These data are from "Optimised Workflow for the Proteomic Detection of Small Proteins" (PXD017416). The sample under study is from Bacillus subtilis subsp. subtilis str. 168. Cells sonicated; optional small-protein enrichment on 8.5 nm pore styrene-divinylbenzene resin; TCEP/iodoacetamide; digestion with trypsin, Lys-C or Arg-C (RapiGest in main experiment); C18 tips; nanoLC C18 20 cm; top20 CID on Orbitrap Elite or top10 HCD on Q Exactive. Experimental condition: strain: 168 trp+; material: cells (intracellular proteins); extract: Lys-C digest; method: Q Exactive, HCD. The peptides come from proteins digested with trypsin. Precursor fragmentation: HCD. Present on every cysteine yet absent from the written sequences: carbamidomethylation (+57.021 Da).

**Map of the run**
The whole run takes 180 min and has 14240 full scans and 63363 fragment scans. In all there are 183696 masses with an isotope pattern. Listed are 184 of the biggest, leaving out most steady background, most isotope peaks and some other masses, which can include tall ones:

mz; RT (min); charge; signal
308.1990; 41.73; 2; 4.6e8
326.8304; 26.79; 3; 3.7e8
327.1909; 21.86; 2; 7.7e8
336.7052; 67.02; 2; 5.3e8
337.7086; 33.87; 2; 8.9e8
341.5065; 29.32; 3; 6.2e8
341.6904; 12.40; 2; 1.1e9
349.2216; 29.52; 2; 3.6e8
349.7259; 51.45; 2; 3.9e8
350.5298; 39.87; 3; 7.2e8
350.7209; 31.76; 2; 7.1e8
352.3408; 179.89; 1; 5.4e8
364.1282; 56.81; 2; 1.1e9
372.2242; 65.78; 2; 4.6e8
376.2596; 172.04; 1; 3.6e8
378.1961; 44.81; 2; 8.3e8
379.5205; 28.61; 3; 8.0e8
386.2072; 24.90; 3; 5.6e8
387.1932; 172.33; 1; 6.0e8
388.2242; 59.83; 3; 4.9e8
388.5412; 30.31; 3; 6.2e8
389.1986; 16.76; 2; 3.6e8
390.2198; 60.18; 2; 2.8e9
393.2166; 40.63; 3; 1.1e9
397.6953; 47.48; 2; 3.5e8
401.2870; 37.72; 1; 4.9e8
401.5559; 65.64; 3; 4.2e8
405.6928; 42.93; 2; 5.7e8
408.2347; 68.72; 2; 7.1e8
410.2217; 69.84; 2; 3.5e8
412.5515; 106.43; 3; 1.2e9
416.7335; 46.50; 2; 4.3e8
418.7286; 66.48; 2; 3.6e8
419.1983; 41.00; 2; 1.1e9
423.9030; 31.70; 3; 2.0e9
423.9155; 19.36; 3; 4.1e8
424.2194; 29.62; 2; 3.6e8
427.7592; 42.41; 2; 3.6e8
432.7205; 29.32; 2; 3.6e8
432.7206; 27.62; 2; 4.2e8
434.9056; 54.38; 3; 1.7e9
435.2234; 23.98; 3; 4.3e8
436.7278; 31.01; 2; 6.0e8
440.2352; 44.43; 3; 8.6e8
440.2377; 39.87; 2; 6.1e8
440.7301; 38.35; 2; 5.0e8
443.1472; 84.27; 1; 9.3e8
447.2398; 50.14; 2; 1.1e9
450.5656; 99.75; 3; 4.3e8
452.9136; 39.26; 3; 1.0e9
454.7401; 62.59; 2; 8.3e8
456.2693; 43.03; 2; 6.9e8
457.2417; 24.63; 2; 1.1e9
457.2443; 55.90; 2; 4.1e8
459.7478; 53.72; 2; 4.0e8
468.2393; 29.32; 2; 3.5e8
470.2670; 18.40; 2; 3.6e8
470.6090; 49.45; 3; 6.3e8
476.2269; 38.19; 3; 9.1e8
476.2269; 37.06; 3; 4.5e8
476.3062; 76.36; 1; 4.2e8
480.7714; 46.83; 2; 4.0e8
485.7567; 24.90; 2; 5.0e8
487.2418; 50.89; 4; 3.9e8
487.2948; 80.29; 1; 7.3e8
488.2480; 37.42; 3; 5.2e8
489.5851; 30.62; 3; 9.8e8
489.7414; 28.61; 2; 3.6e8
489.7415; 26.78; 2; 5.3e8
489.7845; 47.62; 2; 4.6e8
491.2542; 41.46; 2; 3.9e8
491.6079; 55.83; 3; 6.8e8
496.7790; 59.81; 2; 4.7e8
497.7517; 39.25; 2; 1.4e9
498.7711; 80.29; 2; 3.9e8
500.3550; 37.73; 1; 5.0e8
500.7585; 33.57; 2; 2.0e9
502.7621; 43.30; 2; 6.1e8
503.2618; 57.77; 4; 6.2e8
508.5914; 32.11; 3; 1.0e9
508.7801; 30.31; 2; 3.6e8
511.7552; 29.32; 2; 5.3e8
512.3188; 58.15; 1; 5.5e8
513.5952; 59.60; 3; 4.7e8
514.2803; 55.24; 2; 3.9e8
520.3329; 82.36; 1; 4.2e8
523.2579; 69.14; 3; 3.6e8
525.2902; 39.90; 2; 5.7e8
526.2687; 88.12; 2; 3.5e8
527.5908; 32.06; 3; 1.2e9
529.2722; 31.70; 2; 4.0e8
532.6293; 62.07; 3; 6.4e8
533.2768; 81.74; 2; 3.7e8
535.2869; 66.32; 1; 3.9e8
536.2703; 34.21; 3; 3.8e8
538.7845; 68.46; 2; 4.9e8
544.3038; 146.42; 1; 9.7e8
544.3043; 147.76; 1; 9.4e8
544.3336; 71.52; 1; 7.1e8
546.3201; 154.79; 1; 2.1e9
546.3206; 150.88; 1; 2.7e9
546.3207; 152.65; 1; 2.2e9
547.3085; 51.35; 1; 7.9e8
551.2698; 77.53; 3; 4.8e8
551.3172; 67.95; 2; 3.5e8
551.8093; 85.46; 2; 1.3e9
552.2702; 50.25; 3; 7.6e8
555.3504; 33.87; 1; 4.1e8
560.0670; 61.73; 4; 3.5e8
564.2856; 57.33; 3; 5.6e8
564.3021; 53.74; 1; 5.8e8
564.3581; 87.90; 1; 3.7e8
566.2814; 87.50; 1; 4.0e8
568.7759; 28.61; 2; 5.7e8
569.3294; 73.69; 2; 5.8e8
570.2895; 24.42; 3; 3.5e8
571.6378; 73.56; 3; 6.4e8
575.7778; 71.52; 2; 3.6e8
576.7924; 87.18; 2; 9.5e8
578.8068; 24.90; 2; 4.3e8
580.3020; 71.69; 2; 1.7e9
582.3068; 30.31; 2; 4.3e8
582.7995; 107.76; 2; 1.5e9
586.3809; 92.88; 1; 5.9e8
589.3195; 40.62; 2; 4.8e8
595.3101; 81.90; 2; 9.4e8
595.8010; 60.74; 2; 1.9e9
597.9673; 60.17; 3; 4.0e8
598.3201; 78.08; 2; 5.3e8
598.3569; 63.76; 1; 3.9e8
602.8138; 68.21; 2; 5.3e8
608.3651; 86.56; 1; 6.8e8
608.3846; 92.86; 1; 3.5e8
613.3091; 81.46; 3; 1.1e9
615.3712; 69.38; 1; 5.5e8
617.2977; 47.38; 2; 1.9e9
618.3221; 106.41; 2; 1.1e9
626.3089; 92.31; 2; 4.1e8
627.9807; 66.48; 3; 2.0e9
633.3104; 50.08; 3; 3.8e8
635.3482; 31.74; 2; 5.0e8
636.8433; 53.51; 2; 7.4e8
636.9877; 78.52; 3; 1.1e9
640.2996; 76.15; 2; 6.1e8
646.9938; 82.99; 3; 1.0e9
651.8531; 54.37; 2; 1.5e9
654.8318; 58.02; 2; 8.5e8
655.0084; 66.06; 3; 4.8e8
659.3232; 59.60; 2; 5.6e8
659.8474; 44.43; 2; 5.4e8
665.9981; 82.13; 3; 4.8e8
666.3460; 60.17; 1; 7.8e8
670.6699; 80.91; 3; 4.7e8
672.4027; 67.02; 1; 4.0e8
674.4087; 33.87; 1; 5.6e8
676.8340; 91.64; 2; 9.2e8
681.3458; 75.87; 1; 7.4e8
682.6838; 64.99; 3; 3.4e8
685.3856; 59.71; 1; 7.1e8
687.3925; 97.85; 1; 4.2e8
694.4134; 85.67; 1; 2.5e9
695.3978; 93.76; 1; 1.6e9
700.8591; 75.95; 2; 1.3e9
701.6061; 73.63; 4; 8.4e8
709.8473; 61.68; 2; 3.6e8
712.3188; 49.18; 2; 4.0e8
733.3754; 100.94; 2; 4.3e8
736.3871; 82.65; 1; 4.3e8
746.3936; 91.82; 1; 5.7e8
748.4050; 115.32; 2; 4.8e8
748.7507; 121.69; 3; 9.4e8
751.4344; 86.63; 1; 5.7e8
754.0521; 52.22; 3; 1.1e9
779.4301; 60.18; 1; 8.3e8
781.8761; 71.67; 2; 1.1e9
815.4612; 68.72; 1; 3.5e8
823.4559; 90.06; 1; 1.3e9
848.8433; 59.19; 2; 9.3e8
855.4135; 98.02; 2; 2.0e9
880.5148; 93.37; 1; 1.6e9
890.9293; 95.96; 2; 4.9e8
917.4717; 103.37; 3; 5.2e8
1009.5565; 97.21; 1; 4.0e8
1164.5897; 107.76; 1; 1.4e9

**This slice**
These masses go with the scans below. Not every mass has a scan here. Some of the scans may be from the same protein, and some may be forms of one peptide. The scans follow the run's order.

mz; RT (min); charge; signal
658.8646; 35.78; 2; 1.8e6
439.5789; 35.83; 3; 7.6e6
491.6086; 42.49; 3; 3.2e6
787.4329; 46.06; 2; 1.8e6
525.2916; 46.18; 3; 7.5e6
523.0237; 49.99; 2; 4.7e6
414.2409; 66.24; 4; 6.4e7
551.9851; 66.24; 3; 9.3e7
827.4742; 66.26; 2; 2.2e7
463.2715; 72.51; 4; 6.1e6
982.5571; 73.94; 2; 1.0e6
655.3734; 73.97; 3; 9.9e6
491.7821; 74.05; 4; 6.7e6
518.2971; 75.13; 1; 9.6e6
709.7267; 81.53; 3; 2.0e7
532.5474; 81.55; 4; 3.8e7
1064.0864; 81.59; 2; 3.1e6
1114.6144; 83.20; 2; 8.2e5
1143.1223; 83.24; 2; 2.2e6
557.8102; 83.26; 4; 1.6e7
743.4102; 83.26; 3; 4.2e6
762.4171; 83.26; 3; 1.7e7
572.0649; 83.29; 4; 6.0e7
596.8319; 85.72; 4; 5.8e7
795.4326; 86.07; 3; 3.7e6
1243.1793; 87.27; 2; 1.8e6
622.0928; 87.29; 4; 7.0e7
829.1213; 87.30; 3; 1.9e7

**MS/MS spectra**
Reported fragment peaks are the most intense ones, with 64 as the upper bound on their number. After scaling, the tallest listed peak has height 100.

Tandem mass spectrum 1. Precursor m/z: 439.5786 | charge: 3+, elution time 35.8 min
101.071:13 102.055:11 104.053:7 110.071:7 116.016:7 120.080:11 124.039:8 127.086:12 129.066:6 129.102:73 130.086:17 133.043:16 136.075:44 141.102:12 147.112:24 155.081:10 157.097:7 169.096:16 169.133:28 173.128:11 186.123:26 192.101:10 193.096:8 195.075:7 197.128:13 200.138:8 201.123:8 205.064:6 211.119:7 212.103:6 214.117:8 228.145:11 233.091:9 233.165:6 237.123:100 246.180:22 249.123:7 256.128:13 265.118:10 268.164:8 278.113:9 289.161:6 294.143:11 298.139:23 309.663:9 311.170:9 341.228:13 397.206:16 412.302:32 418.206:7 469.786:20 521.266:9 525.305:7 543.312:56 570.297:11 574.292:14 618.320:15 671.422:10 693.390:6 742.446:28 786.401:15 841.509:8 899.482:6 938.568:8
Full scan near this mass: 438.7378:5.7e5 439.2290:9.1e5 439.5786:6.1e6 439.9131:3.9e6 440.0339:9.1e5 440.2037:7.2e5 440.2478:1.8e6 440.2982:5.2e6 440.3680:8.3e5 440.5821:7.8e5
Ion assignments:
- y1 +K, 147.112
- y2 +V, 246.180
- y5 +PAE, 543.312
- y7 +AK, 742.446
- y8 +V, 841.509
- y9 +P, 938.568
- y9++, 469.786
- b2 +TY, 265.118
- y1-H2O, 129.102
- y1-NH3, 130.086
- y5-H2O, 525.305
- a2, 237.123
- int PVA, 268.164
- int PAE, 298.139
- int NPV, 311.170
- int PAEV, 397.206
- E immonium, 102.055
- Y immonium, 136.075
Proposed peptides:
1. TYNPVAKPAEVK: 99%
Source protein: Small ribosomal subunit protein bS16 (rpsP, P21474)

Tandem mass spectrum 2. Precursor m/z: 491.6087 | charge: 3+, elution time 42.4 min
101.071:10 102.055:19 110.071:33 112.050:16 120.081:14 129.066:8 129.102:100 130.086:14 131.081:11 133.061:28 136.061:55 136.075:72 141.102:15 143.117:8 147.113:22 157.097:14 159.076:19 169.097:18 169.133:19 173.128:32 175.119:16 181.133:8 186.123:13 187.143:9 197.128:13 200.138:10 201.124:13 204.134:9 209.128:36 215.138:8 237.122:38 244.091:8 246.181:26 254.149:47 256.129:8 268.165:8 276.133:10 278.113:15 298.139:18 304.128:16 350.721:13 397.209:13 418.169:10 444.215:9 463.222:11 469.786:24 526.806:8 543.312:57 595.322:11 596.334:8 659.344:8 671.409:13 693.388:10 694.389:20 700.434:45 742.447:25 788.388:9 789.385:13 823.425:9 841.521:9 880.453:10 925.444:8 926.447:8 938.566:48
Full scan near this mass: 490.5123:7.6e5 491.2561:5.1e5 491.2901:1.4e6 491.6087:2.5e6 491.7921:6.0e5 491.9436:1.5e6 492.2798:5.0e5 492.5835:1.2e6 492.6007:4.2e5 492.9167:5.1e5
Against scan 1, the neutral mass is about 156.09 Da heavier. Recurring here: scan 1's y1, y2, y5, y7, y8, y9 and y9++.
Ion assignments:
- y1 +K, 147.113
- y2 +V, 246.181
- y5 +PAE, 543.312
- y6 +K, 671.409
- y7 +A, 742.447
- y8 +V, 841.521
- y9 +P, 938.566
- y9++, 469.786
- y10++ +N, 526.806
- b2 +VG, 157.097
- y1-NH3, 130.086
- a2, 129.102
- int PVA, 268.165
- int PAE, 298.139
- int PAEV, 397.209
- E immonium, 102.055
- Y immonium, 136.075
Proposed peptides:
1. VGTYNPVAKPAEVK: 99%
Source protein: Small ribosomal subunit protein bS16 (rpsP, P21474)

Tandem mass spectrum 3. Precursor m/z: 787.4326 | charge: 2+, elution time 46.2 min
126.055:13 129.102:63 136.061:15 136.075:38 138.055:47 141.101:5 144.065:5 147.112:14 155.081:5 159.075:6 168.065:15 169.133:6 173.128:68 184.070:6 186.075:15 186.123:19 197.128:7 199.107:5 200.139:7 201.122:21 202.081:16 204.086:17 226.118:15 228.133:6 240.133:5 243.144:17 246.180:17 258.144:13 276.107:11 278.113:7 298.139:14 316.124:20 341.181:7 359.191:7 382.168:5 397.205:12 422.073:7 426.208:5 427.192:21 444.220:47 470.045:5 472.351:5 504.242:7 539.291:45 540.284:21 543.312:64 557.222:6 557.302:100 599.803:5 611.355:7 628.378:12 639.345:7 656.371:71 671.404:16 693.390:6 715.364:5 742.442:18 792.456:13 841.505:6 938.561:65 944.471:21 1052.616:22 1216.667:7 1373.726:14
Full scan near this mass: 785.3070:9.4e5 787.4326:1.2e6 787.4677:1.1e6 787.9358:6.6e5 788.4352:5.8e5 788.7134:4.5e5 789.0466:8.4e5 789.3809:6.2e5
Compared with scan 2, this peptide measures about 101.05 Da heavier. The peaks in common include that scan's y1, y2, y5, y6, y7, y8 and y9. Shifted by that mass: scan 2's b2 to 258.144 (b3 here).
Ion assignments:
- y1 +K, 147.112
- y2 +V, 246.180
- y5 +PAE, 543.312
- y6 +K, 671.404
- y7 +A, 742.442
- y8 +V, 841.505
- y9 +P, 938.561
- y10 +N, 1052.616
- y13 +GTY, 1373.726
- b2 +TV, 201.122
- b3 +G, 258.144
- b4 +T, 359.191
- y1-H2O, 129.102
- b3-H2O, 240.133
- b4-H2O, 341.181
- b5-H2O, 504.242
- a2, 173.128
- int PAE, 298.139
- int PAEV, 397.205
- Y immonium, 136.075
Proposed peptides:
1. TVGTYNPVAKPAEVK: 99%
Source protein: Small ribosomal subunit protein bS16 (rpsP, P21474)

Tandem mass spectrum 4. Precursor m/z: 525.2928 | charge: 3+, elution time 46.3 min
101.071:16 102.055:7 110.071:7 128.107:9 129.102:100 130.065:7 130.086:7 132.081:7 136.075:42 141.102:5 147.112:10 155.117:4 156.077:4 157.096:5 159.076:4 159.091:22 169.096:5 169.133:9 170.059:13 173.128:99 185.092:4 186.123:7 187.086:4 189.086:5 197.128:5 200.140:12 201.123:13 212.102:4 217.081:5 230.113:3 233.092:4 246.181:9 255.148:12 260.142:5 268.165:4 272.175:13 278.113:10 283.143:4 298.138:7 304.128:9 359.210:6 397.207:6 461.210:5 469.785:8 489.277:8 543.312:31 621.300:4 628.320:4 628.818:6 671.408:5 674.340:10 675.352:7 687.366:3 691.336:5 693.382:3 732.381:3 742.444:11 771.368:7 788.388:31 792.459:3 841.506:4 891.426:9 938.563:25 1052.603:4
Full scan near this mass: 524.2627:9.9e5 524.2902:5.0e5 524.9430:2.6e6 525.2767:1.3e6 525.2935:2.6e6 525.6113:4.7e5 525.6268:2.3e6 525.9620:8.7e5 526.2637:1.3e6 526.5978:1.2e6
Same neutral mass as scan 3, at another charge and at about the same time. Shared peaks include scan 3's y1, y2, y5, y6, y7, y8, y9 and y10.
Ion assignments:
- y1 +K, 147.112
- y2 +V, 246.181
- y5 +PAE, 543.312
- y6 +K, 671.408
- y7 +A, 742.444
- y8 +V, 841.506
- y9 +P, 938.563
- y9++, 469.785
- y10 +N, 1052.603
- y13++ +GTY, 687.366
- b2 +TV, 201.123
- y1-H2O, 129.102
- y1-NH3, 130.086
- a2, 173.128
- int PVA, 268.165
- int PAE, 298.138
- int PAEV, 397.207
- E immonium, 102.055
- Y immonium, 136.075
Proposed peptides:
1. TVGTYNPVAKPAEVK: 99%
Source protein: Small ribosomal subunit protein bS16 (rpsP, P21474)

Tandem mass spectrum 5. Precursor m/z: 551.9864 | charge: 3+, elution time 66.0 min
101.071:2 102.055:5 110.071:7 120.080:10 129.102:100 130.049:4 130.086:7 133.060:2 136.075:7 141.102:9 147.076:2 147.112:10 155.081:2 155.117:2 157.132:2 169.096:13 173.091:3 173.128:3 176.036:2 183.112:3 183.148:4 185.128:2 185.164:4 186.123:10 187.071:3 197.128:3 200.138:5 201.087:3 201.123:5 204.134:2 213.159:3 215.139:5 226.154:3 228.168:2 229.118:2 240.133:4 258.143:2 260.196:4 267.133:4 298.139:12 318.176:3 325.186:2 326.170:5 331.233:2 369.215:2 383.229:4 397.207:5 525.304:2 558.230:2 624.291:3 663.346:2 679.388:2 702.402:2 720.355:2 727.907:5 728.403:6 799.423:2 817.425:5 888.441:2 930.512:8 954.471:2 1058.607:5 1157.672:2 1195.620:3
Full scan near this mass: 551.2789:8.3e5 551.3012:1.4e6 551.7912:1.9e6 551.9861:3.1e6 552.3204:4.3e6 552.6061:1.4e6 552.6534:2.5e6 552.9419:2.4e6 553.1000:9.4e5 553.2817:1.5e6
Ion assignments:
- y1 +K, 147.112
- y2 +L, 260.196
- y3 +A, 331.233
- y6 +EEL, 702.402
- y7 +D, 817.425
- y8 +I, 930.512
- y9 +K, 1058.607
- y10 +V, 1157.672
- y13++ +PAE, 727.907
- b2 +AK, 200.138
- y1-H2O, 129.102
- y1-NH3, 130.086
- y7-H2O, 799.423
- b2-NH3, 183.112
- b5-H2O++, 240.133
- E immonium, 102.055
- y13++ isotope, 728.403
Proposed peptides:
1. AKPAEVKIDEELALK: 99%
Source protein: Small ribosomal subunit protein bS16 (rpsP, P21474)

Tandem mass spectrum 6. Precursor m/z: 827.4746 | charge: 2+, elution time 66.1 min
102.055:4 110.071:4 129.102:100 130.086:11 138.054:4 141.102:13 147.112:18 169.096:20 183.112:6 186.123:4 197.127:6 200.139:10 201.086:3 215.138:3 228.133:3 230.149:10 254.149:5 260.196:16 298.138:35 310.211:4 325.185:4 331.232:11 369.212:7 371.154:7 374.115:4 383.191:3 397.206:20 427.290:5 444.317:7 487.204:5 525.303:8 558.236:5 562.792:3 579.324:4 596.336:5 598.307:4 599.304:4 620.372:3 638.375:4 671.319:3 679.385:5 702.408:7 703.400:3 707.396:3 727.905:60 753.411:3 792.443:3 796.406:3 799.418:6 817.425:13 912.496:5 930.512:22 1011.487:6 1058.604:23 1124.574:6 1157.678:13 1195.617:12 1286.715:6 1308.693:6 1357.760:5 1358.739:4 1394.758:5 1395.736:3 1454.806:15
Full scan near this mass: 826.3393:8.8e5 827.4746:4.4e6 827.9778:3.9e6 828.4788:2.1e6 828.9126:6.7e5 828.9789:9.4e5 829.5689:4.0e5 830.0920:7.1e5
The same neutral mass as scan 5, in a different charge state and at about the same time. The peaks in common include that scan's y2, y3, y6, y7, y8, y9, y10 and y13++.
Ion assignments:
- y1 +K, 147.112
- y2 +L, 260.196
- y3 +A, 331.232
- y4 +L, 444.317
- y6 +EE, 702.408
- y7 +D, 817.425
- y8 +I, 930.512
- y9 +K, 1058.604
- y10 +V, 1157.678
- y11 +E, 1286.715
- y12 +A, 1357.760
- y12++, 679.385
- y13 +P, 1454.806
- y13++, 727.905
- b2 +AK, 200.139
- b6, 596.336
- b13, 1394.758
- y1-H2O, 129.102
- y1-NH3, 130.086
- y4-NH3, 427.290
- y7-H2O, 799.418
- y8-H2O, 912.496
- b2-NH3, 183.112
- int PA-CO, 141.102
- int PA, 169.096
- int AE, 201.086
- int PAE, 298.138
- int PAEV, 397.206
- int IDEE, 487.204
- int PAEVK, 525.303
- E immonium, 102.055
Proposed peptides:
1. AKPAEVKIDEELALK: 99%
Source protein: Small ribosomal subunit protein bS16 (rpsP, P21474)

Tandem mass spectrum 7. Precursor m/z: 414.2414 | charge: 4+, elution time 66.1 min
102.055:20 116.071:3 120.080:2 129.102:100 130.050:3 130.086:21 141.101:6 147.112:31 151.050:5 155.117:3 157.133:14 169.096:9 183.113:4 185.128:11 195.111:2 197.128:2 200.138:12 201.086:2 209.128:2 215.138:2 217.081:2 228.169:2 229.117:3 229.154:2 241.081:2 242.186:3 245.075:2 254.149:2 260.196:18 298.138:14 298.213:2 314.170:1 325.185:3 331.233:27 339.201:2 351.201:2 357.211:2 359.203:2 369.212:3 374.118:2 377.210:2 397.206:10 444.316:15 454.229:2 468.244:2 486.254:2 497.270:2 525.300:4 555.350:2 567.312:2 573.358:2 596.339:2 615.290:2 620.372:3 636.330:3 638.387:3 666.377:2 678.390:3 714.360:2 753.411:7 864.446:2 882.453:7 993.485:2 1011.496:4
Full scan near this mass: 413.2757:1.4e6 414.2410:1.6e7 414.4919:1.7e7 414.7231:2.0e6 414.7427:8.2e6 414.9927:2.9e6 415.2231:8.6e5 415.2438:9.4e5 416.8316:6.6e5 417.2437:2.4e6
The same neutral mass as scan 5, in a different charge state and at about the same time. The peaks in common include that scan's b2, y1, y2 and y3.
Ion assignments:
- y1 +K, 147.112
- y2 +L, 260.196
- y3 +A, 331.233
- y4 +L, 444.316
- y5 +E, 573.358
- b2 +AK, 200.138
- b5 +PAE, 497.270
- b6 +V, 596.339
- y1-H2O, 129.102
- y1-NH3, 130.086
- y2-H2O, 242.186
- y5-H2O, 555.350
- b2-NH3, 183.113
- b4-NH3, 351.201
- int PAE, 298.138
- int LAL, 298.213
- int ELA, 314.170
- int EVK-H2O, 339.201
- int EVK, 357.211
- int DEE, 374.118
- int PAEV, 397.206
- int KIDE, 486.254
- int PAEVK, 525.300
- int PAEVKI, 638.387
- E immonium, 102.055
Proposed peptides:
1. AKPAEVKIDEELALK: 99%
Source protein: Small ribosomal subunit protein bS16 (rpsP, P21474)

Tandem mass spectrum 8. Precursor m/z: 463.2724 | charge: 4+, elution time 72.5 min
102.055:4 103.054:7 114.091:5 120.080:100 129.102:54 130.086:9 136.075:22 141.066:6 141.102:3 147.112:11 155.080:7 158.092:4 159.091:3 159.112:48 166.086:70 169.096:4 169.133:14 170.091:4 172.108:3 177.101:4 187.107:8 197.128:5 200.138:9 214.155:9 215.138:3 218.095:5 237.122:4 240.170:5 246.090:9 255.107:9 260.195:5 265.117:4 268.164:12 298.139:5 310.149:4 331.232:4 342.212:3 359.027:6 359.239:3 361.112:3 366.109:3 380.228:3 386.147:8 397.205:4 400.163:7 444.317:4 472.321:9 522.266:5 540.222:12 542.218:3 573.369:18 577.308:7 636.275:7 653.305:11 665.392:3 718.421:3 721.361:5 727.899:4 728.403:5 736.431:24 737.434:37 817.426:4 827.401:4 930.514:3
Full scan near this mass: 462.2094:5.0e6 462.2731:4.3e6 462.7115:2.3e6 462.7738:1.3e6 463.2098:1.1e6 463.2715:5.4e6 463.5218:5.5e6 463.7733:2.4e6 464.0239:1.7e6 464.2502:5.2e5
Compared with scan 5, the neutral mass is about 196.12 Da heavier. Recurring here: scan 5's y1, y2, y3, y7, y8 and y13++.
Ion assignments:
- y1 +K, 147.112
- y2 +L, 260.195
- y3 +A, 331.232
- y4 +L, 444.317
- y7 +DEE, 817.426
- y8 +I, 930.514
- y13++, 727.899
- b2 +PV, 197.128
- b3 +A, 268.164
- y1-H2O, 129.102
- y1-NH3, 130.086
- a2, 169.133
- a3, 240.170
- E immonium, 102.055
- y13++ isotope, 728.403
Proposed peptides:
1. PVAKPAEVKIDEELALK: 90%
Source protein: Small ribosomal subunit protein bS16 (rpsP, P21474)

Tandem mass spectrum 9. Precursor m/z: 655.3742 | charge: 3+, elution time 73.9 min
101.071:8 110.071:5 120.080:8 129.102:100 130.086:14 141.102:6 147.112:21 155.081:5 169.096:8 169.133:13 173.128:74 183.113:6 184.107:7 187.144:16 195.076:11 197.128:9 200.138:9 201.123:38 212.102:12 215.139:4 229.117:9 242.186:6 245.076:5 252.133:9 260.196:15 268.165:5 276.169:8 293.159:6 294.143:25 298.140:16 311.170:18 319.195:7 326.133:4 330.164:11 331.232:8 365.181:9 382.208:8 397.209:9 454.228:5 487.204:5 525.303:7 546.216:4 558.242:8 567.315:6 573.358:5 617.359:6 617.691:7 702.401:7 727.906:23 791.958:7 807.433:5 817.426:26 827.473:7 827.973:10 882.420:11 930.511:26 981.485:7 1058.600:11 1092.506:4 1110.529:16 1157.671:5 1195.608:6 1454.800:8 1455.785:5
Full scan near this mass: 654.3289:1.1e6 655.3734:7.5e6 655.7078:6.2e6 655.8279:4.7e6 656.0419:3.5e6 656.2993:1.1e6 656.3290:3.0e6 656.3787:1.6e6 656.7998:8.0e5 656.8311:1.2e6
Against scan 8, the neutral mass is about 114.04 Da heavier. The peaks in common include scan 8's y1, y2, y3, y7, y8 and y13++. Shifted by that mass: scan 8's b2 to 311.170 (b3 here), b3 to 382.208 (b4 here).
Ion assignments:
- y1 +K, 147.112
- y2 +L, 260.196
- y3 +A, 331.232
- y5 +EL, 573.358
- y6 +E, 702.401
- y7 +D, 817.426
- y8 +I, 930.511
- y9 +K, 1058.600
- y10 +V, 1157.671
- y13 +PAE, 1454.800
- y13++, 727.906
- y14++ +K, 791.958
- y15++ +A, 827.473
- y17+++ +PV, 617.359
- b2 +NP, 212.102
- b3 +V, 311.170
- b4 +A, 382.208
- b8, 807.433
- y1-H2O, 129.102
- y1-NH3, 130.086
- y2-H2O, 242.186
- b2-NH3, 195.076
- b3-H2O, 293.159
- b3-NH3, 294.143
- b4-NH3, 365.181
- a2, 184.107
- int PVA, 268.165
- int PAE, 298.140
- int PAEV, 397.209
- int IDEE, 487.204
- int PAEVK, 525.303
- y17+++ isotope, 617.691
- y15++ isotope, 827.973
Proposed peptides:
1. NPVAKPAEVKIDEELALK: 99%
Source protein: Small ribosomal subunit protein bS16 (rpsP, P21474)

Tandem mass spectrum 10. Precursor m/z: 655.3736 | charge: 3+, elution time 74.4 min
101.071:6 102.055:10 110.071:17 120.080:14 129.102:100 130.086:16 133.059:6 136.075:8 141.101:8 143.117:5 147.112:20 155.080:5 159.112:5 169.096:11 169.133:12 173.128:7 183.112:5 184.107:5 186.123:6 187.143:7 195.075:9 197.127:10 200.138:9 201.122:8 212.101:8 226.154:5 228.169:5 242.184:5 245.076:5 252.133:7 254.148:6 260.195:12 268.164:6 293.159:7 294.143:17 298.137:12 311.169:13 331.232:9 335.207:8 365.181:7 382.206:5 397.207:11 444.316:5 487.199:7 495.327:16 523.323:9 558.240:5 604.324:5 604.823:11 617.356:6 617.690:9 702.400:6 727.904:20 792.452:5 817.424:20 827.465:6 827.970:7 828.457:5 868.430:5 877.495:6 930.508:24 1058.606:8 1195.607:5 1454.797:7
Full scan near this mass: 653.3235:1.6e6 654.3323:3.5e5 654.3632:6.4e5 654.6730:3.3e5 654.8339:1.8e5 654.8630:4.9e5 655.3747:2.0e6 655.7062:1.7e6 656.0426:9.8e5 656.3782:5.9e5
The same precursor as scan 9. The peaks in common include scan 9's y6, y7, y8, y9, y13, y13++, y15++ and y17+++.
Ion assignments:
- y1 +K, 147.112
- y2 +L, 260.195
- y3 +A, 331.232
- y4 +L, 444.316
- y6 +EE, 702.400
- y7 +D, 817.424
- y8 +I, 930.508
- y9 +K, 1058.606
- y13, 1454.797
- y13++, 727.904
- y15++ +AK, 827.465
- y17+++ +PV, 617.356
- b2 +NP, 212.101
- b3 +V, 311.169
- b4 +A, 382.206
- y1-H2O, 129.102
- y1-NH3, 130.086
- y2-H2O, 242.184
- b2-NH3, 195.075
- b3-H2O, 293.159
- b3-NH3, 294.143
- b4-NH3, 365.181
- a2, 184.107
- int PVA, 268.164
- int PAE, 298.137
- int PAEV, 397.207
- int IDEE, 487.199
- E immonium, 102.055
- y17+++ isotope, 617.690
- y15++ isotope, 827.970
Proposed peptides:
1. NPVAKPAEVKIDEELALK: 99%
Source protein: Small ribosomal subunit protein bS16 (rpsP, P21474)

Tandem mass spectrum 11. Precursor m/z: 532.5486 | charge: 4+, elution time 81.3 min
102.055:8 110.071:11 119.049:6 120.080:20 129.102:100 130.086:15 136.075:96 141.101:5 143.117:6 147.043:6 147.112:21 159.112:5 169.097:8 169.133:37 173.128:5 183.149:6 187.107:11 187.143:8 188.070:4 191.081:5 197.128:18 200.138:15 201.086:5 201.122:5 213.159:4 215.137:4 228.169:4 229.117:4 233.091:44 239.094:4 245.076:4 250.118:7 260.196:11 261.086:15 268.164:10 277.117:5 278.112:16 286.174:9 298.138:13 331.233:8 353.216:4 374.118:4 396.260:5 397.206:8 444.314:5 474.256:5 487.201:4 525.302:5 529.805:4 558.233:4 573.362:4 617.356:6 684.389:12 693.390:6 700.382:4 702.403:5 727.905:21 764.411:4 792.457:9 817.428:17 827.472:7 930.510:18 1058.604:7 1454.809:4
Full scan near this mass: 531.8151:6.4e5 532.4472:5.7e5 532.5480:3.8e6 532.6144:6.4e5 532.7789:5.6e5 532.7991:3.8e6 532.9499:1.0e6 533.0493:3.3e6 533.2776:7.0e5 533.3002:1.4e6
Compared with scan 9, this peptide measures about 163.06 Da heavier. The peaks in common include that scan's y6, y7, y8, y9, y13, y13++, y15++ and y17+++.
Ion assignments:
- y1 +K, 147.112
- y2 +L, 260.196
- y3 +A, 331.233
- y4 +L, 444.314
- y5 +E, 573.362
- y6 +E, 702.403
- y7 +D, 817.428
- y8 +I, 930.510
- y9 +K, 1058.604
- y9++, 529.805
- y13, 1454.809
- y13++, 727.905
- y15++ +AK, 827.472
- y17+++ +PV, 617.356
- b2 +YN, 278.112
- y1-H2O, 129.102
- y1-NH3, 130.086
- y6-H2O, 684.389
- b2-NH3, 261.086
- a2, 250.118
- int PVA, 268.164
- int PAE, 298.138
- int DEE, 374.118
- int PVAK, 396.260
- int PAEV, 397.206
- int IDEE, 487.201
- int PAEVK, 525.302
- E immonium, 102.055
- Y immonium, 136.075
Proposed peptides:
1. YNPVAKPAEVKIDEELALK: 99%
Source protein: Small ribosomal subunit protein bS16 (rpsP, P21474)

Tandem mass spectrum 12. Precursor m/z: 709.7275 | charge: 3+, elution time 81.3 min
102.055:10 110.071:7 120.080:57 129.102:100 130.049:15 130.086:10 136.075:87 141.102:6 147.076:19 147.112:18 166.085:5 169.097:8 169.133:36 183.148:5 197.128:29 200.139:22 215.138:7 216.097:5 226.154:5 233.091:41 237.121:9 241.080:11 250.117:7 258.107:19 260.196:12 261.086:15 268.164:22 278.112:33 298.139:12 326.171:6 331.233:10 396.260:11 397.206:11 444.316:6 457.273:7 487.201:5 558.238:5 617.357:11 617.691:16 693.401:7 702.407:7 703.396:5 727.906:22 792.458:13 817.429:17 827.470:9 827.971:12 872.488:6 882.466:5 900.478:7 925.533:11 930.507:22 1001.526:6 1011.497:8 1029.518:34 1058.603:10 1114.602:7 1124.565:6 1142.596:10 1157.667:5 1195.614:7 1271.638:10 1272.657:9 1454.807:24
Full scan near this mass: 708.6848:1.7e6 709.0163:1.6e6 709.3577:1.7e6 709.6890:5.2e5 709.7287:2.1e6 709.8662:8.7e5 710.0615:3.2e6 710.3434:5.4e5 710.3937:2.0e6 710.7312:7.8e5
Same neutral mass as scan 11, at another charge and at about the same time. The peaks in common include scan 11's y6, y7, y8, y9, y13, y13++, y15++ and y17+++.
Ion assignments:
- y1 +K, 147.112
- y2 +L, 260.196
- y3 +A, 331.233
- y4 +L, 444.316
- y6 +EE, 702.407
- y7 +D, 817.429
- y8 +I, 930.507
- y9 +K, 1058.603
- y10 +V, 1157.667
- y13 +PAE, 1454.807
- y13++, 727.906
- y15++ +AK, 827.470
- y17++ +PV, 925.533
- y17+++, 617.357
- b2 +YN, 278.112
- y1-H2O, 129.102
- y1-NH3, 130.086
- b2-NH3, 261.086
- a2, 250.117
- int PVA, 268.164
- int PAE, 298.139
- int PVAK, 396.260
- int PAEV, 397.206
- int IDEE, 487.201
- E immonium, 102.055
- Y immonium, 136.075
- y17+++ isotope, 617.691
- y15++ isotope, 827.971
Proposed peptides:
1. YNPVAKPAEVKIDEELALK: 99%
Source protein: Small ribosomal subunit protein bS16 (rpsP, P21474)

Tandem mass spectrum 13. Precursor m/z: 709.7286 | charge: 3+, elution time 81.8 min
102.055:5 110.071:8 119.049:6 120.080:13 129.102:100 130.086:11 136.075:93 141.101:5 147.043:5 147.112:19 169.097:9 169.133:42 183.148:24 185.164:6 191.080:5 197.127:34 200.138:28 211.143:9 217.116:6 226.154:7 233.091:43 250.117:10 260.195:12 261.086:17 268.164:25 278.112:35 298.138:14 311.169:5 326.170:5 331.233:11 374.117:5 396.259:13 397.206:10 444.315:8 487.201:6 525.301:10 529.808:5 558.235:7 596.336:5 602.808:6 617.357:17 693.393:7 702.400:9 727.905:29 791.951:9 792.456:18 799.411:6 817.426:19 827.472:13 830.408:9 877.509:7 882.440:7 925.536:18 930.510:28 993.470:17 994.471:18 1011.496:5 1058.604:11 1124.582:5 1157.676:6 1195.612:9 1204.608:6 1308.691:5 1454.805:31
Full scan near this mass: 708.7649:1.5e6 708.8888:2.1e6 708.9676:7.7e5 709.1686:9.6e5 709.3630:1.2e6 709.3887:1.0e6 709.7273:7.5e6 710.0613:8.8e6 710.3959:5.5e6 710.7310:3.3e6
The same neutral mass as scan 11, at another charge. Recurring here: that scan's y7, y8, y9, y9++, y13, y13++, y15++ and y17+++.
Ion assignments:
- y1 +K, 147.112
- y2 +L, 260.195
- y3 +A, 331.233
- y4 +L, 444.315
- y6 +EE, 702.400
- y7 +D, 817.426
- y8 +I, 930.510
- y9 +K, 1058.604
- y9++, 529.808
- y10 +V, 1157.676
- y13 +PAE, 1454.805
- y13++, 727.905
- y14++ +K, 791.951
- y15++ +A, 827.472
- y17++ +PV, 925.536
- y17+++, 617.357
- b2 +YN, 278.112
- y1-H2O, 129.102
- y1-NH3, 130.086
- y7-H2O, 799.411
- b2-NH3, 261.086
- a2, 250.117
- int PA-CO, 141.101
- int PA, 169.097
- int PV-CO, 169.133
- int PV, 197.127
- int AK, 200.138
- int KP, 226.154
- int PVA, 268.164
- int PAE, 298.138
- int NPV, 311.169
- int DEE, 374.117
- int PVAK, 396.259
- int PAEV, 397.206
- int IDEE, 487.201
- int PAEVK, 525.301
- E immonium, 102.055
- Y immonium, 136.075
Proposed peptides:
1. YNPVAKPAEVKIDEELALK: 99%
Source protein: Small ribosomal subunit protein bS16 (rpsP, P21474)

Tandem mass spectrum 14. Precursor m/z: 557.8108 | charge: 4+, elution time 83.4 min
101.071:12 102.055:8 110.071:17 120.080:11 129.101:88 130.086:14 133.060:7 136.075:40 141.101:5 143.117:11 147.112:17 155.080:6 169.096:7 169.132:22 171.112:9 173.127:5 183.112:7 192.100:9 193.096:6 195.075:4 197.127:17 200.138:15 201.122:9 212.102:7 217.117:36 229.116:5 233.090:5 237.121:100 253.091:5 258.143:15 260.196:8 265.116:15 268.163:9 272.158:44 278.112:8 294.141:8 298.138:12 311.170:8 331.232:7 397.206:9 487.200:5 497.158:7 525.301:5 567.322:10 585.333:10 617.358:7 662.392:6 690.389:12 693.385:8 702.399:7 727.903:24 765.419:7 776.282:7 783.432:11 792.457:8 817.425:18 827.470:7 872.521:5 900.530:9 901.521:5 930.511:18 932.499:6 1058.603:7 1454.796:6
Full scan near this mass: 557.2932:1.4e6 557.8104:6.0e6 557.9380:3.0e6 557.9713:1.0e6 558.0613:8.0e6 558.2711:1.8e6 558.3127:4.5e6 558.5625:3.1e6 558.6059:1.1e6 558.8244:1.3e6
Against scan 11, the neutral mass is about 101.05 Da heavier. Shared peaks include scan 11's y6, y7, y8, y9, y13, y13++, y15++ and y17+++.
Ion assignments:
- y1 +K, 147.112
- y2 +L, 260.196
- y3 +A, 331.232
- y6 +EEL, 702.399
- y7 +D, 817.425
- y8 +I, 930.511
- y9 +K, 1058.603
- y13, 1454.796
- y13++, 727.903
- y15++ +AK, 827.470
- y17+++ +PV, 617.358
- b2 +TY, 265.116
- y1-H2O, 129.101
- y1-NH3, 130.086
- y14-NH3++, 783.432
- a2, 237.121
- int PVA, 268.163
- int PAE, 298.138
- int NPV, 311.170
- int PAEV, 397.206
- int IDEE, 487.200
- int PAEVK, 525.301
- E immonium, 102.055
- Y immonium, 136.075
Proposed peptides:
1. TYNPVAKPAEVKIDEELALK: 99%
Source protein: Small ribosomal subunit protein bS16 (rpsP, P21474)

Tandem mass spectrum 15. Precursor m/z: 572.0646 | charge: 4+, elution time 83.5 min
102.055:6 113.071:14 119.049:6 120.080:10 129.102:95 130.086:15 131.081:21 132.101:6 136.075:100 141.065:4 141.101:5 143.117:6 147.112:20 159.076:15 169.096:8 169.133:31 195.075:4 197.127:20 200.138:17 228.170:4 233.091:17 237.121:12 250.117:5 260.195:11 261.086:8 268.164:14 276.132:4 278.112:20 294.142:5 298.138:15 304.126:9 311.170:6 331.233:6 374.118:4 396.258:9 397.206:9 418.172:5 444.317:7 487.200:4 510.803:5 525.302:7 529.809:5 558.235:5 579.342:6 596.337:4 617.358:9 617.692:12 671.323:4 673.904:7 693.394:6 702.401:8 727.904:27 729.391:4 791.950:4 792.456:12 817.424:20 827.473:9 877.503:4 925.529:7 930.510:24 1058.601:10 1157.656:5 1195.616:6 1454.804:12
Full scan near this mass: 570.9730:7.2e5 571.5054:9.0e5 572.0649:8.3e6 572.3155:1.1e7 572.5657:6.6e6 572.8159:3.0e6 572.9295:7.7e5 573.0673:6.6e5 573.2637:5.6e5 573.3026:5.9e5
Against scan 14, the neutral mass is about 57.02 Da heavier. The two peak together, so the shorter may have broken off the longer in the ion source. Shared peaks include that scan's y6, y7, y8, y9, y13, y13++, y15++ and y17+++.
Ion assignments:
- y1 +K, 147.112
- y2 +L, 260.195
- y3 +A, 331.233
- y4 +L, 444.317
- y6 +EE, 702.401
- y7 +D, 817.424
- y8 +I, 930.510
- y9 +K, 1058.601
- y9++, 529.809
- y10++ +V, 579.342
- y13 +PAE, 1454.804
- y13++, 727.904
- y14++ +K, 791.950
- y15++ +A, 827.473
- y17++ +PV, 925.529
- y17+++, 617.358
- b2 +GT, 159.076
- y1-H2O, 129.102
- y1-NH3, 130.086
- b2-H2O, 141.065
- b3-H2O, 304.126
- b4-H2O, 418.172
- a2, 131.081
- a3, 294.142
- int PA-CO, 141.101
- int PA, 169.096
- int PV-CO, 169.133
- int PV, 197.127
- int AK, 200.138
- int VK, 228.170
- int YN-CO, 250.117
- int PVA, 268.164
- int YN, 278.112
- int PAE, 298.138
- int NPV, 311.170
- int DEE, 374.118
- int PVAK, 396.258
- int PAEV, 397.206
- int IDEE, 487.200
- int PAEVK, 525.302
- E immonium, 102.055
- Y immonium, 136.075
- y17+++ isotope, 617.692
Proposed peptides:
1. GTYNPVAKPAEVKIDEELALK: 99%
Source protein: Small ribosomal subunit protein bS16 (rpsP, P21474)

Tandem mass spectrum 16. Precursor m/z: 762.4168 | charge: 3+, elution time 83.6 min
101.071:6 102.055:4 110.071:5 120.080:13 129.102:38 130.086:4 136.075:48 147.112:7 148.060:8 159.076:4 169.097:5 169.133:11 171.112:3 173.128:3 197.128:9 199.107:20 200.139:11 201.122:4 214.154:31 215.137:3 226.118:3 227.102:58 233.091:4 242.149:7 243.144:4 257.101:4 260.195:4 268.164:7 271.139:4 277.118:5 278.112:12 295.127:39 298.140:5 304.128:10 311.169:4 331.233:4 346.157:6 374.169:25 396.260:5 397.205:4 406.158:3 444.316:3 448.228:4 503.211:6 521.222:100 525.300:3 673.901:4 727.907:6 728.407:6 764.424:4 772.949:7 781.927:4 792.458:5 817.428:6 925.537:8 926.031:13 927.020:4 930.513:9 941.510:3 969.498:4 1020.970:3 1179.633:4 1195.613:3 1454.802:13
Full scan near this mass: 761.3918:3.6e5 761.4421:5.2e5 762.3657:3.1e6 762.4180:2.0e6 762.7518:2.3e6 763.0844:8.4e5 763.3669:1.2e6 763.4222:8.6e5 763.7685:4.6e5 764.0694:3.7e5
The same neutral mass as scan 15, at another charge and at about the same time. The peaks in common include scan 15's y2, y3, y4, y7, y8, y13, y13++ and y17++.
Ion assignments:
- y1 +K, 147.112
- y2 +L, 260.195
- y3 +A, 331.233
- y4 +L, 444.316
- y7 +DEE, 817.428
- y8 +I, 930.513
- y13, 1454.802
- y13++, 727.907
- y17++, 925.537
- b2 +GT, 159.076
- y1-H2O, 129.102
- y1-NH3, 130.086
- b3-H2O, 304.128
- b18-NH3++, 969.498
- E immonium, 102.055
- Y immonium, 136.075
- y13++ isotope, 728.407
- y17++ isotope, 926.031
Proposed peptides:
1. GTYNPVAKPAEVKIDEELALK: 90%
Source protein: Small ribosomal subunit protein bS16 (rpsP, P21474)

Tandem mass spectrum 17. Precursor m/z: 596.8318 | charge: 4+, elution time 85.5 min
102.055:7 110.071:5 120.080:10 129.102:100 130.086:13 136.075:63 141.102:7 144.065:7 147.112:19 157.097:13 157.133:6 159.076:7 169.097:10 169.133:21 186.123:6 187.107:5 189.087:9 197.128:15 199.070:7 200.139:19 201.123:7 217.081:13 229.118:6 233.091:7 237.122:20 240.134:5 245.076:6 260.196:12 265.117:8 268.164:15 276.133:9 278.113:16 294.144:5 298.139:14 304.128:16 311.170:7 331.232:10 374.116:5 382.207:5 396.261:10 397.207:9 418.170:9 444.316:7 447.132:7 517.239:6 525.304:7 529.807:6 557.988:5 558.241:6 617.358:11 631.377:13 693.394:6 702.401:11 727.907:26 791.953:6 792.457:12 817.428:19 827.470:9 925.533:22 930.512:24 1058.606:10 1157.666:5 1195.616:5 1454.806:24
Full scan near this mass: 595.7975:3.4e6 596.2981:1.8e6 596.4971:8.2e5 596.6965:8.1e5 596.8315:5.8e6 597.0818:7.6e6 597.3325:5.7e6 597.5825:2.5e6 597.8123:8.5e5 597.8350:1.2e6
Relative to scan 15, this peptide measures about 99.07 Da heavier. Recurring here: that scan's y6, y7, y9, y9++, y14++, y15++, y17++ and y17+++.
Ion assignments:
- y1 +K, 147.112
- y2 +L, 260.196
- y3 +A, 331.232
- y4 +L, 444.316
- y6 +EE, 702.401
- y7 +D, 817.428
- y9 +KI, 1058.606
- y9++, 529.807
- y10 +V, 1157.666
- y14++, 791.953
- y15++ +A, 827.470
- y17++ +PV, 925.533
- y17+++, 617.358
- b2 +VG, 157.097
- b14, 1454.806
- b14++, 727.907
- y1-NH3, 130.086
- b3-H2O, 240.134
- b5-H2O, 517.239
- a2, 129.102
- int PA-CO, 141.102
- int GT, 159.076
- int PA, 169.097
- int PV-CO, 169.133
- int PV, 197.128
- int AK, 200.139
- int EV-CO, 201.123
- int DE-CO, 217.081
- int EV, 229.118
- int TY-CO, 237.122
- int DE, 245.076
- int TY, 265.117
- int PVA, 268.164
- int YN, 278.113
- int PAE, 298.139
- int NPV, 311.170
- int DEE, 374.116
- int NPVA, 382.207
- int PVAK, 396.261
- int PAEV, 397.207
- int PAEVK, 525.304
- E immonium, 102.055
- Y immonium, 136.075
Proposed peptides:
1. VGTYNPVAKPAEVKIDEELALK: 99%
Source protein: Small ribosomal subunit protein bS16 (rpsP, P21474)

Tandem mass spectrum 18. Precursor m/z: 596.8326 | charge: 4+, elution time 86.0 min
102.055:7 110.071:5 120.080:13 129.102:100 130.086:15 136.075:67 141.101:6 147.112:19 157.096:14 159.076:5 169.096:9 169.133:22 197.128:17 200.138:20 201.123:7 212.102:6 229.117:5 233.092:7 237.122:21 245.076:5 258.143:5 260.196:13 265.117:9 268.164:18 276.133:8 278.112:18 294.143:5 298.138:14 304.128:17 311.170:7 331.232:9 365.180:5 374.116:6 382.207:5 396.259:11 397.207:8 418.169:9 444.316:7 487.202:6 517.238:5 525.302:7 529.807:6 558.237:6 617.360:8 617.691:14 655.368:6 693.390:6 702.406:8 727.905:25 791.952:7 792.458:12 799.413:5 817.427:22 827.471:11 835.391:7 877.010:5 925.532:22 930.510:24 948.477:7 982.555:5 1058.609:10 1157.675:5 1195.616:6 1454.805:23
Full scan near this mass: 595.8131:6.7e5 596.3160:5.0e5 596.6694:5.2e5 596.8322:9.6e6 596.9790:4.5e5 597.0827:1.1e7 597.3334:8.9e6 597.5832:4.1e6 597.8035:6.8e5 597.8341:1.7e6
The same precursor as scan 17. Shared peaks include scan 17's y7, y9, y9++, y10, y14++, y15++, y17++ and y17+++.
Ion assignments:
- y1 +K, 147.112
- y2 +L, 260.196
- y3 +A, 331.232
- y4 +L, 444.316
- y6 +EE, 702.406
- y7 +D, 817.427
- y9 +KI, 1058.609
- y9++, 529.807
- y10 +V, 1157.675
- y14++, 791.952
- y15++ +A, 827.471
- y16++ +V, 877.010
- y17++ +P, 925.532
- y17+++, 617.360
- y18++ +N, 982.555
- y18+++, 655.368
- b2 +VG, 157.096
- b3 +T, 258.143
- b9, 930.510
- b14, 1454.805
- b14++, 727.905
- y1-NH3, 130.086
- y7-H2O, 799.413
- b5-H2O, 517.238
- a2, 129.102
- int PA-CO, 141.101
- int GT, 159.076
- int PA, 169.096
- int PV-CO, 169.133
- int PV, 197.128
- int AK, 200.138
- int EV-CO, 201.123
- int NP, 212.102
- int EV, 229.117
- int TY-CO, 237.122
- int DE, 245.076
- int TY, 265.117
- int PVA, 268.164
- int YN, 278.112
- int PAE, 298.138
- int NPV, 311.170
- int DEE, 374.116
- int NPVA, 382.207
- int PVAK, 396.259
- int PAEV, 397.207
- int IDEE, 487.202
- int PAEVK, 525.302
- E immonium, 102.055
- Y immonium, 136.075
- y17+++ isotope, 617.691
- y14++ isotope, 792.458
Proposed peptides:
1. VGTYNPVAKPAEVKIDEELALK: 99%
Source protein: Small ribosomal subunit protein bS16 (rpsP, P21474)

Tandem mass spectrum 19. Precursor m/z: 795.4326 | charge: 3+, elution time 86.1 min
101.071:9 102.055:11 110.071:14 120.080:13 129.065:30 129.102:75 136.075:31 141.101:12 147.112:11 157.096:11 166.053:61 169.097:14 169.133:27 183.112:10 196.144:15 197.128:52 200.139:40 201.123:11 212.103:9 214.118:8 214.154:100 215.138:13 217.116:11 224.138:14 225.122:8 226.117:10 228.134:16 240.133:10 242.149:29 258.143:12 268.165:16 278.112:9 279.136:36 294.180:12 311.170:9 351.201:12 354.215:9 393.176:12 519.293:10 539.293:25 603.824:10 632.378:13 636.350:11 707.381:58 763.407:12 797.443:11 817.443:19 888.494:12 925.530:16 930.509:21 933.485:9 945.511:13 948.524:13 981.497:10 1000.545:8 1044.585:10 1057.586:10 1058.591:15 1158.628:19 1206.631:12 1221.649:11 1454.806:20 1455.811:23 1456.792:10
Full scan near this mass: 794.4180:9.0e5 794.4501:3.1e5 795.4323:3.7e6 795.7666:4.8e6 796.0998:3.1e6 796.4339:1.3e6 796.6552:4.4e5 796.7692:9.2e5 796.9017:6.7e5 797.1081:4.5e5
Same neutral mass as scan 17, at another charge. The peaks in common include scan 17's b2, b14, y1, y7, y9 and y17++.
Ion assignments:
- y1 +K, 147.112
- y7, 817.443
- y9 +KI, 1058.591
- y17++, 925.530
- b2 +VG, 157.096
- b3 +T, 258.143
- b9, 930.509
- b14, 1454.806
- b3-H2O, 240.133
- a2, 129.102
- int PVA, 268.165
- int NPV, 311.170
- E immonium, 102.055
- Y immonium, 136.075
- b14 isotope, 1455.811
Proposed peptides:
1. VGTYNPVAKPAEVKIDEELALK: 80%
2. other: 20%
Source protein: Small ribosomal subunit protein bS16 (rpsP, P21474), if the peptide is right

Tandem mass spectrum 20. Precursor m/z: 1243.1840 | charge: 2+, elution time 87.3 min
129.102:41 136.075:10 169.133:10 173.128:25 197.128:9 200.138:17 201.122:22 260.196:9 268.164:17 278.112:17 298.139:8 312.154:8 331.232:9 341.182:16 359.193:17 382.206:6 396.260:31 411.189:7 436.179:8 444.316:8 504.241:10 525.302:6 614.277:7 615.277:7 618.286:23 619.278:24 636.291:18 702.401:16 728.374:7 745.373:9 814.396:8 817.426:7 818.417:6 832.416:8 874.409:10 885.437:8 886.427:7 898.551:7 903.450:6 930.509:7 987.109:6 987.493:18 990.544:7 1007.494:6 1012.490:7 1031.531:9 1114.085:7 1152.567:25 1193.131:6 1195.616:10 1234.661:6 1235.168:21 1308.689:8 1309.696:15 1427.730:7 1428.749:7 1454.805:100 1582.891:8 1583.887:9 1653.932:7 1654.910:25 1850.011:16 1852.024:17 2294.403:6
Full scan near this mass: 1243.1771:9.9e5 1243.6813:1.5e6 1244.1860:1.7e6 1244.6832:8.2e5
Against scan 18, this peptide measures about 101.05 Da heavier. Recurring here: that scan's y2, y3, y4, y6 and y7. Moved by the same mass: that scan's b3 to 359.193 (b4 here).
Ion assignments:
- y2 +LK, 260.196
- y3 +A, 331.232
- y4 +L, 444.316
- y6 +EE, 702.401
- y7 +D, 817.426
- y8 +I, 930.509
- y13, 1454.805
- y14 +K, 1582.891
- y15 +A, 1653.932
- b2 +TV, 201.122
- b4 +GT, 359.193
- b6 +YN, 636.291
- b8 +PV, 832.416
- b9 +A, 903.450
- b14, 1427.730
- y1-H2O, 129.102
- b4-H2O, 341.182
- b5-H2O, 504.241
- b6-H2O, 618.286
- b8-H2O, 814.396
- b9-H2O, 885.437
- b9-NH3, 886.427
- a2, 173.128
- precursor-NH3++, 1234.661
- int PV-CO, 169.133
- int PV, 197.128
- int AK, 200.138
- int PVA, 268.164
- int YN, 278.112
- int PAE, 298.139
- int NPVA, 382.206
- int PVAK, 396.260
- int GTYN, 436.179
- int PAEVK, 525.302
- Y immonium, 136.075
- y14 isotope, 1583.887
Proposed peptides:
1. TVGTYNPVAKPAEVKIDEELALK: 99%
Source protein: Small ribosomal subunit protein bS16 (rpsP, P21474)

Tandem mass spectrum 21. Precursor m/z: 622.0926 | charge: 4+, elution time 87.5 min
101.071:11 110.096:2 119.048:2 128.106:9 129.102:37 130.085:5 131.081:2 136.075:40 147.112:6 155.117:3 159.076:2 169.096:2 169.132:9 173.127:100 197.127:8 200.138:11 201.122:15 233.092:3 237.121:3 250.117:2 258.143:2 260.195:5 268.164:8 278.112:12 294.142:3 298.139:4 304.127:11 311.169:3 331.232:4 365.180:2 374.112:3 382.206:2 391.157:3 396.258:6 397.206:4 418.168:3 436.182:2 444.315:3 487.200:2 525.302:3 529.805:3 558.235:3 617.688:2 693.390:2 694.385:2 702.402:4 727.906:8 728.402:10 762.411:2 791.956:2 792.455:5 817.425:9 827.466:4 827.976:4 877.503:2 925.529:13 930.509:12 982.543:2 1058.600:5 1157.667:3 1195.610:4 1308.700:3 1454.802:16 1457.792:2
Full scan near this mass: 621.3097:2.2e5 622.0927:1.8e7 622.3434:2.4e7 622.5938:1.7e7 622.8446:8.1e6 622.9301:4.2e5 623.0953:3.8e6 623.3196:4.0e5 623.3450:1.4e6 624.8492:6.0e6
Same neutral mass as scan 20, at another charge and at about the same time. Shared peaks include scan 20's b2, y2, y3, y4, y6, y7, y8 and y13.
Ion assignments:
- y1 +K, 147.112
- y2 +L, 260.195
- y3 +A, 331.232
- y4 +L, 444.315
- y6 +EE, 702.402
- y7 +D, 817.425
- y8 +I, 930.509
- y9 +K, 1058.600
- y9++, 529.805
- y10 +V, 1157.667
- y13 +PAE, 1454.802
- y13++, 727.906
- y14++ +K, 791.956
- y15++ +A, 827.466
- y17++ +PV, 925.529
- y18++ +N, 982.543
- y21+++ +GTY, 762.411
- b2 +TV, 201.122
- b3 +G, 258.143
- y1-H2O, 129.102
- y1-NH3, 130.085
- a2, 173.127
- int GT-CO, 131.081
- int GT, 159.076
- int PA, 169.096
- int PV-CO, 169.132
- int PV, 197.127
- int AK, 200.138
- int YN-CO, 250.117
- int PVA, 268.164
- int YN, 278.112
- int PAE, 298.139
- int NPV, 311.169
- int NPVA, 382.206
- int PVAK, 396.258
- int PAEV, 397.206
- int GTYN, 436.182
- int IDEE, 487.200
- int PAEVK, 525.302
- Y immonium, 136.075
- y13++ isotope, 728.402
Proposed peptides:
1. TVGTYNPVAKPAEVKIDEELALK: 99%
Source protein: Small ribosomal subunit protein bS16 (rpsP, P21474)

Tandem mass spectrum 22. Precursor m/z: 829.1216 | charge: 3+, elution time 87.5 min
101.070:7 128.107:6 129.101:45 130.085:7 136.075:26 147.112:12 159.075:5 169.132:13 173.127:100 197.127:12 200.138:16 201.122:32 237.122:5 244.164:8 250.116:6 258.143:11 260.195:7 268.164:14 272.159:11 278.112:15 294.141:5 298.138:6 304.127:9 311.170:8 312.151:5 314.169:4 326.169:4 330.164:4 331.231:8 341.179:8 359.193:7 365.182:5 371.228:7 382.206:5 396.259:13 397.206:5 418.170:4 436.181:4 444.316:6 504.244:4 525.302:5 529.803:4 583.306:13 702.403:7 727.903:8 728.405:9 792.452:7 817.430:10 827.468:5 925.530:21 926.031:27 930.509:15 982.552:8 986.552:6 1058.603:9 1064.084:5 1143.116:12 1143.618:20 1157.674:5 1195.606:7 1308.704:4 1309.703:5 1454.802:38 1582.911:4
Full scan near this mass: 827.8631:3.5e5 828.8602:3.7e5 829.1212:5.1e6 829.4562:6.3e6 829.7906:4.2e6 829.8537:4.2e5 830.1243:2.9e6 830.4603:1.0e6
The same neutral mass as scan 21, at another charge and at about the same time. The peaks in common include that scan's y9, y9++, y10, y13, y13++, y15++, y17++ and y18++.
Ion assignments:
- y1 +K, 147.112
- y2 +L, 260.195
- y3 +A, 331.231
- y4 +L, 444.316
- y6 +EE, 702.403
- y7 +D, 817.430
- y8 +I, 930.509
- y9 +K, 1058.603
- y9++, 529.803
- y10 +V, 1157.674
- y13 +PAE, 1454.802
- y13++, 727.903
- y14 +K, 1582.911
- y15++ +A, 827.468
- y17++ +PV, 925.530
- y18++ +N, 982.552
- y19++ +Y, 1064.084
- y21++ +GT, 1143.116
- b2 +TV, 201.122
- b3 +G, 258.143
- b4 +T, 359.193
- y1-H2O, 129.101
- y1-NH3, 130.085
- b4-H2O, 341.179
- b5-H2O, 504.244
- a2, 173.127
- int GT, 159.075
- int PV-CO, 169.132
- int PV, 197.127
- int AK, 200.138
- int YN-CO, 250.116
- int PVA, 268.164
- int YN, 278.112
- int PAE, 298.138
- int NPV, 311.170
- int ELA, 314.169
- int NPVA, 382.206
- int PVAK, 396.259
- int PAEV, 397.206
- int GTYN, 436.181
- int PAEVK, 525.302
- Y immonium, 136.075
- y13++ isotope, 728.405
- y17++ isotope, 926.031
- y21++ isotope, 1143.618
Proposed peptides:
1. TVGTYNPVAKPAEVKIDEELALK: 99%
Source protein: Small ribosomal subunit protein bS16 (rpsP, P21474)

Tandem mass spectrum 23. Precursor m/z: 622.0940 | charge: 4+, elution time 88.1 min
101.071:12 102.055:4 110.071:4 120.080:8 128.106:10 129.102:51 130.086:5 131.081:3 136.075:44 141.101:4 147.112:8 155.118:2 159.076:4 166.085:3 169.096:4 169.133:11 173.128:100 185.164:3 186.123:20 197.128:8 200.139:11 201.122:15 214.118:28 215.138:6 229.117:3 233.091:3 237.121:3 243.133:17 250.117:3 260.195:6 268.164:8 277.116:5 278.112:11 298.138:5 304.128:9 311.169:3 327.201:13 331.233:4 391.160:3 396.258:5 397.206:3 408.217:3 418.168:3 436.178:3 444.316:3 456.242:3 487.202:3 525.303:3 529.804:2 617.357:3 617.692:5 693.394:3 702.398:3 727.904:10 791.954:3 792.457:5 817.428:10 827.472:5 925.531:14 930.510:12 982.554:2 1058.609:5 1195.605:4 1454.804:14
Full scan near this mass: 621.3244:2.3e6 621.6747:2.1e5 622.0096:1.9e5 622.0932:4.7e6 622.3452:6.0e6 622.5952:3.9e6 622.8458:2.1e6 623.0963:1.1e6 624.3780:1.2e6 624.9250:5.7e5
The same neutral mass as scan 22, at another charge. Recurring here: scan 22's y8, y9, y9++, y13, y13++, y15++, y17++ and y18++.
Ion assignments:
- y1 +K, 147.112
- y2 +L, 260.195
- y3 +A, 331.233
- y4 +L, 444.316
- y6 +EE, 702.398
- y7 +D, 817.428
- y8 +I, 930.510
- y9 +K, 1058.609
- y9++, 529.804
- y13, 1454.804
- y13++, 727.904
- y14++ +K, 791.954
- y15++ +A, 827.472
- y17++ +PV, 925.531
- y17+++, 617.357
- y18++ +N, 982.554
- b2 +TV, 201.122
- y1-H2O, 129.102
- y1-NH3, 130.086
- a2, 173.128
- int GT-CO, 131.081
- int PA-CO, 141.101
- int GT, 159.076
- int PA, 169.096
- int PV-CO, 169.133
- int PV, 197.128
- int AK, 200.139
- int EL-CO, 215.138
- int EV, 229.117
- int EL, 243.133
- int YN-CO, 250.117
- int PVA, 268.164
- int YN, 278.112
- int PAE, 298.138
- int NPV, 311.169
- int PVAK, 396.258
- int PAEV, 397.206
- int GTYN, 436.178
- int IDEE, 487.202
- int PAEVK, 525.303
- E immonium, 102.055
- Y immonium, 136.075
- y17+++ isotope, 617.692
- y14++ isotope, 792.457
Proposed peptides:
1. TVGTYNPVAKPAEVKIDEELALK: 99%
Source protein: Small ribosomal subunit protein bS16 (rpsP, P21474)

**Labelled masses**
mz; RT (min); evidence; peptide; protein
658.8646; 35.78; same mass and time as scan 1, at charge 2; TYNPVAKPAEVK; rpsP
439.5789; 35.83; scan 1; TYNPVAKPAEVK; rpsP
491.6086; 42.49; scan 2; VGTYNPVAKPAEVK; rpsP
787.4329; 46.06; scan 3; TVGTYNPVAKPAEVK; rpsP
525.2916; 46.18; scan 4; TVGTYNPVAKPAEVK; rpsP
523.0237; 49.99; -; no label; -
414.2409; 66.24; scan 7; AKPAEVKIDEELALK; rpsP
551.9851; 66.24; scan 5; AKPAEVKIDEELALK; rpsP
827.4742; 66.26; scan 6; AKPAEVKIDEELALK; rpsP
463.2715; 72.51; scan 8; PVAKPAEVKIDEELALK; rpsP
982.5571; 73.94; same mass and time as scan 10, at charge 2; NPVAKPAEVKIDEELALK; rpsP
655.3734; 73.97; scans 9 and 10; NPVAKPAEVKIDEELALK; rpsP
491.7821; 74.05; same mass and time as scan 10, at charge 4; NPVAKPAEVKIDEELALK; rpsP
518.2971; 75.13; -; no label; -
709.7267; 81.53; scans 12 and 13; YNPVAKPAEVKIDEELALK; rpsP
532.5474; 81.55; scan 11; YNPVAKPAEVKIDEELALK; rpsP
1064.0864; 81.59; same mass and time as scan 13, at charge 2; YNPVAKPAEVKIDEELALK; rpsP
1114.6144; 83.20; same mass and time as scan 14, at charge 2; TYNPVAKPAEVKIDEELALK; rpsP
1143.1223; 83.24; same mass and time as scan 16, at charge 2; GTYNPVAKPAEVKIDEELALK; rpsP
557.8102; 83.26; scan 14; TYNPVAKPAEVKIDEELALK; rpsP
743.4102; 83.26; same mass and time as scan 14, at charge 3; TYNPVAKPAEVKIDEELALK; rpsP
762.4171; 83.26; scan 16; GTYNPVAKPAEVKIDEELALK; rpsP
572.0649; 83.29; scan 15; GTYNPVAKPAEVKIDEELALK; rpsP
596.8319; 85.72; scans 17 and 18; VGTYNPVAKPAEVKIDEELALK; rpsP
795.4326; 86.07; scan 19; VGTYNPVAKPAEVKIDEELALK (uncertain); rpsP, if the peptide is right
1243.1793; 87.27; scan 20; TVGTYNPVAKPAEVKIDEELALK; rpsP
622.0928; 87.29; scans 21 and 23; TVGTYNPVAKPAEVKIDEELALK; rpsP
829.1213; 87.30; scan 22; TVGTYNPVAKPAEVKIDEELALK; rpsP

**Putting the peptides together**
- Scans 1, 2, 3, 4, 5, 6, 7, 8, 9, 10, 11, 12, 13, 14, 15, 16, 17, 18, 20, 21, 22 and 23: 11 peptides of Small ribosomal subunit protein bS16 (rpsP, P21474). These scans cover residues 36-58 of its 90 residues. Scan 19 may belong here too.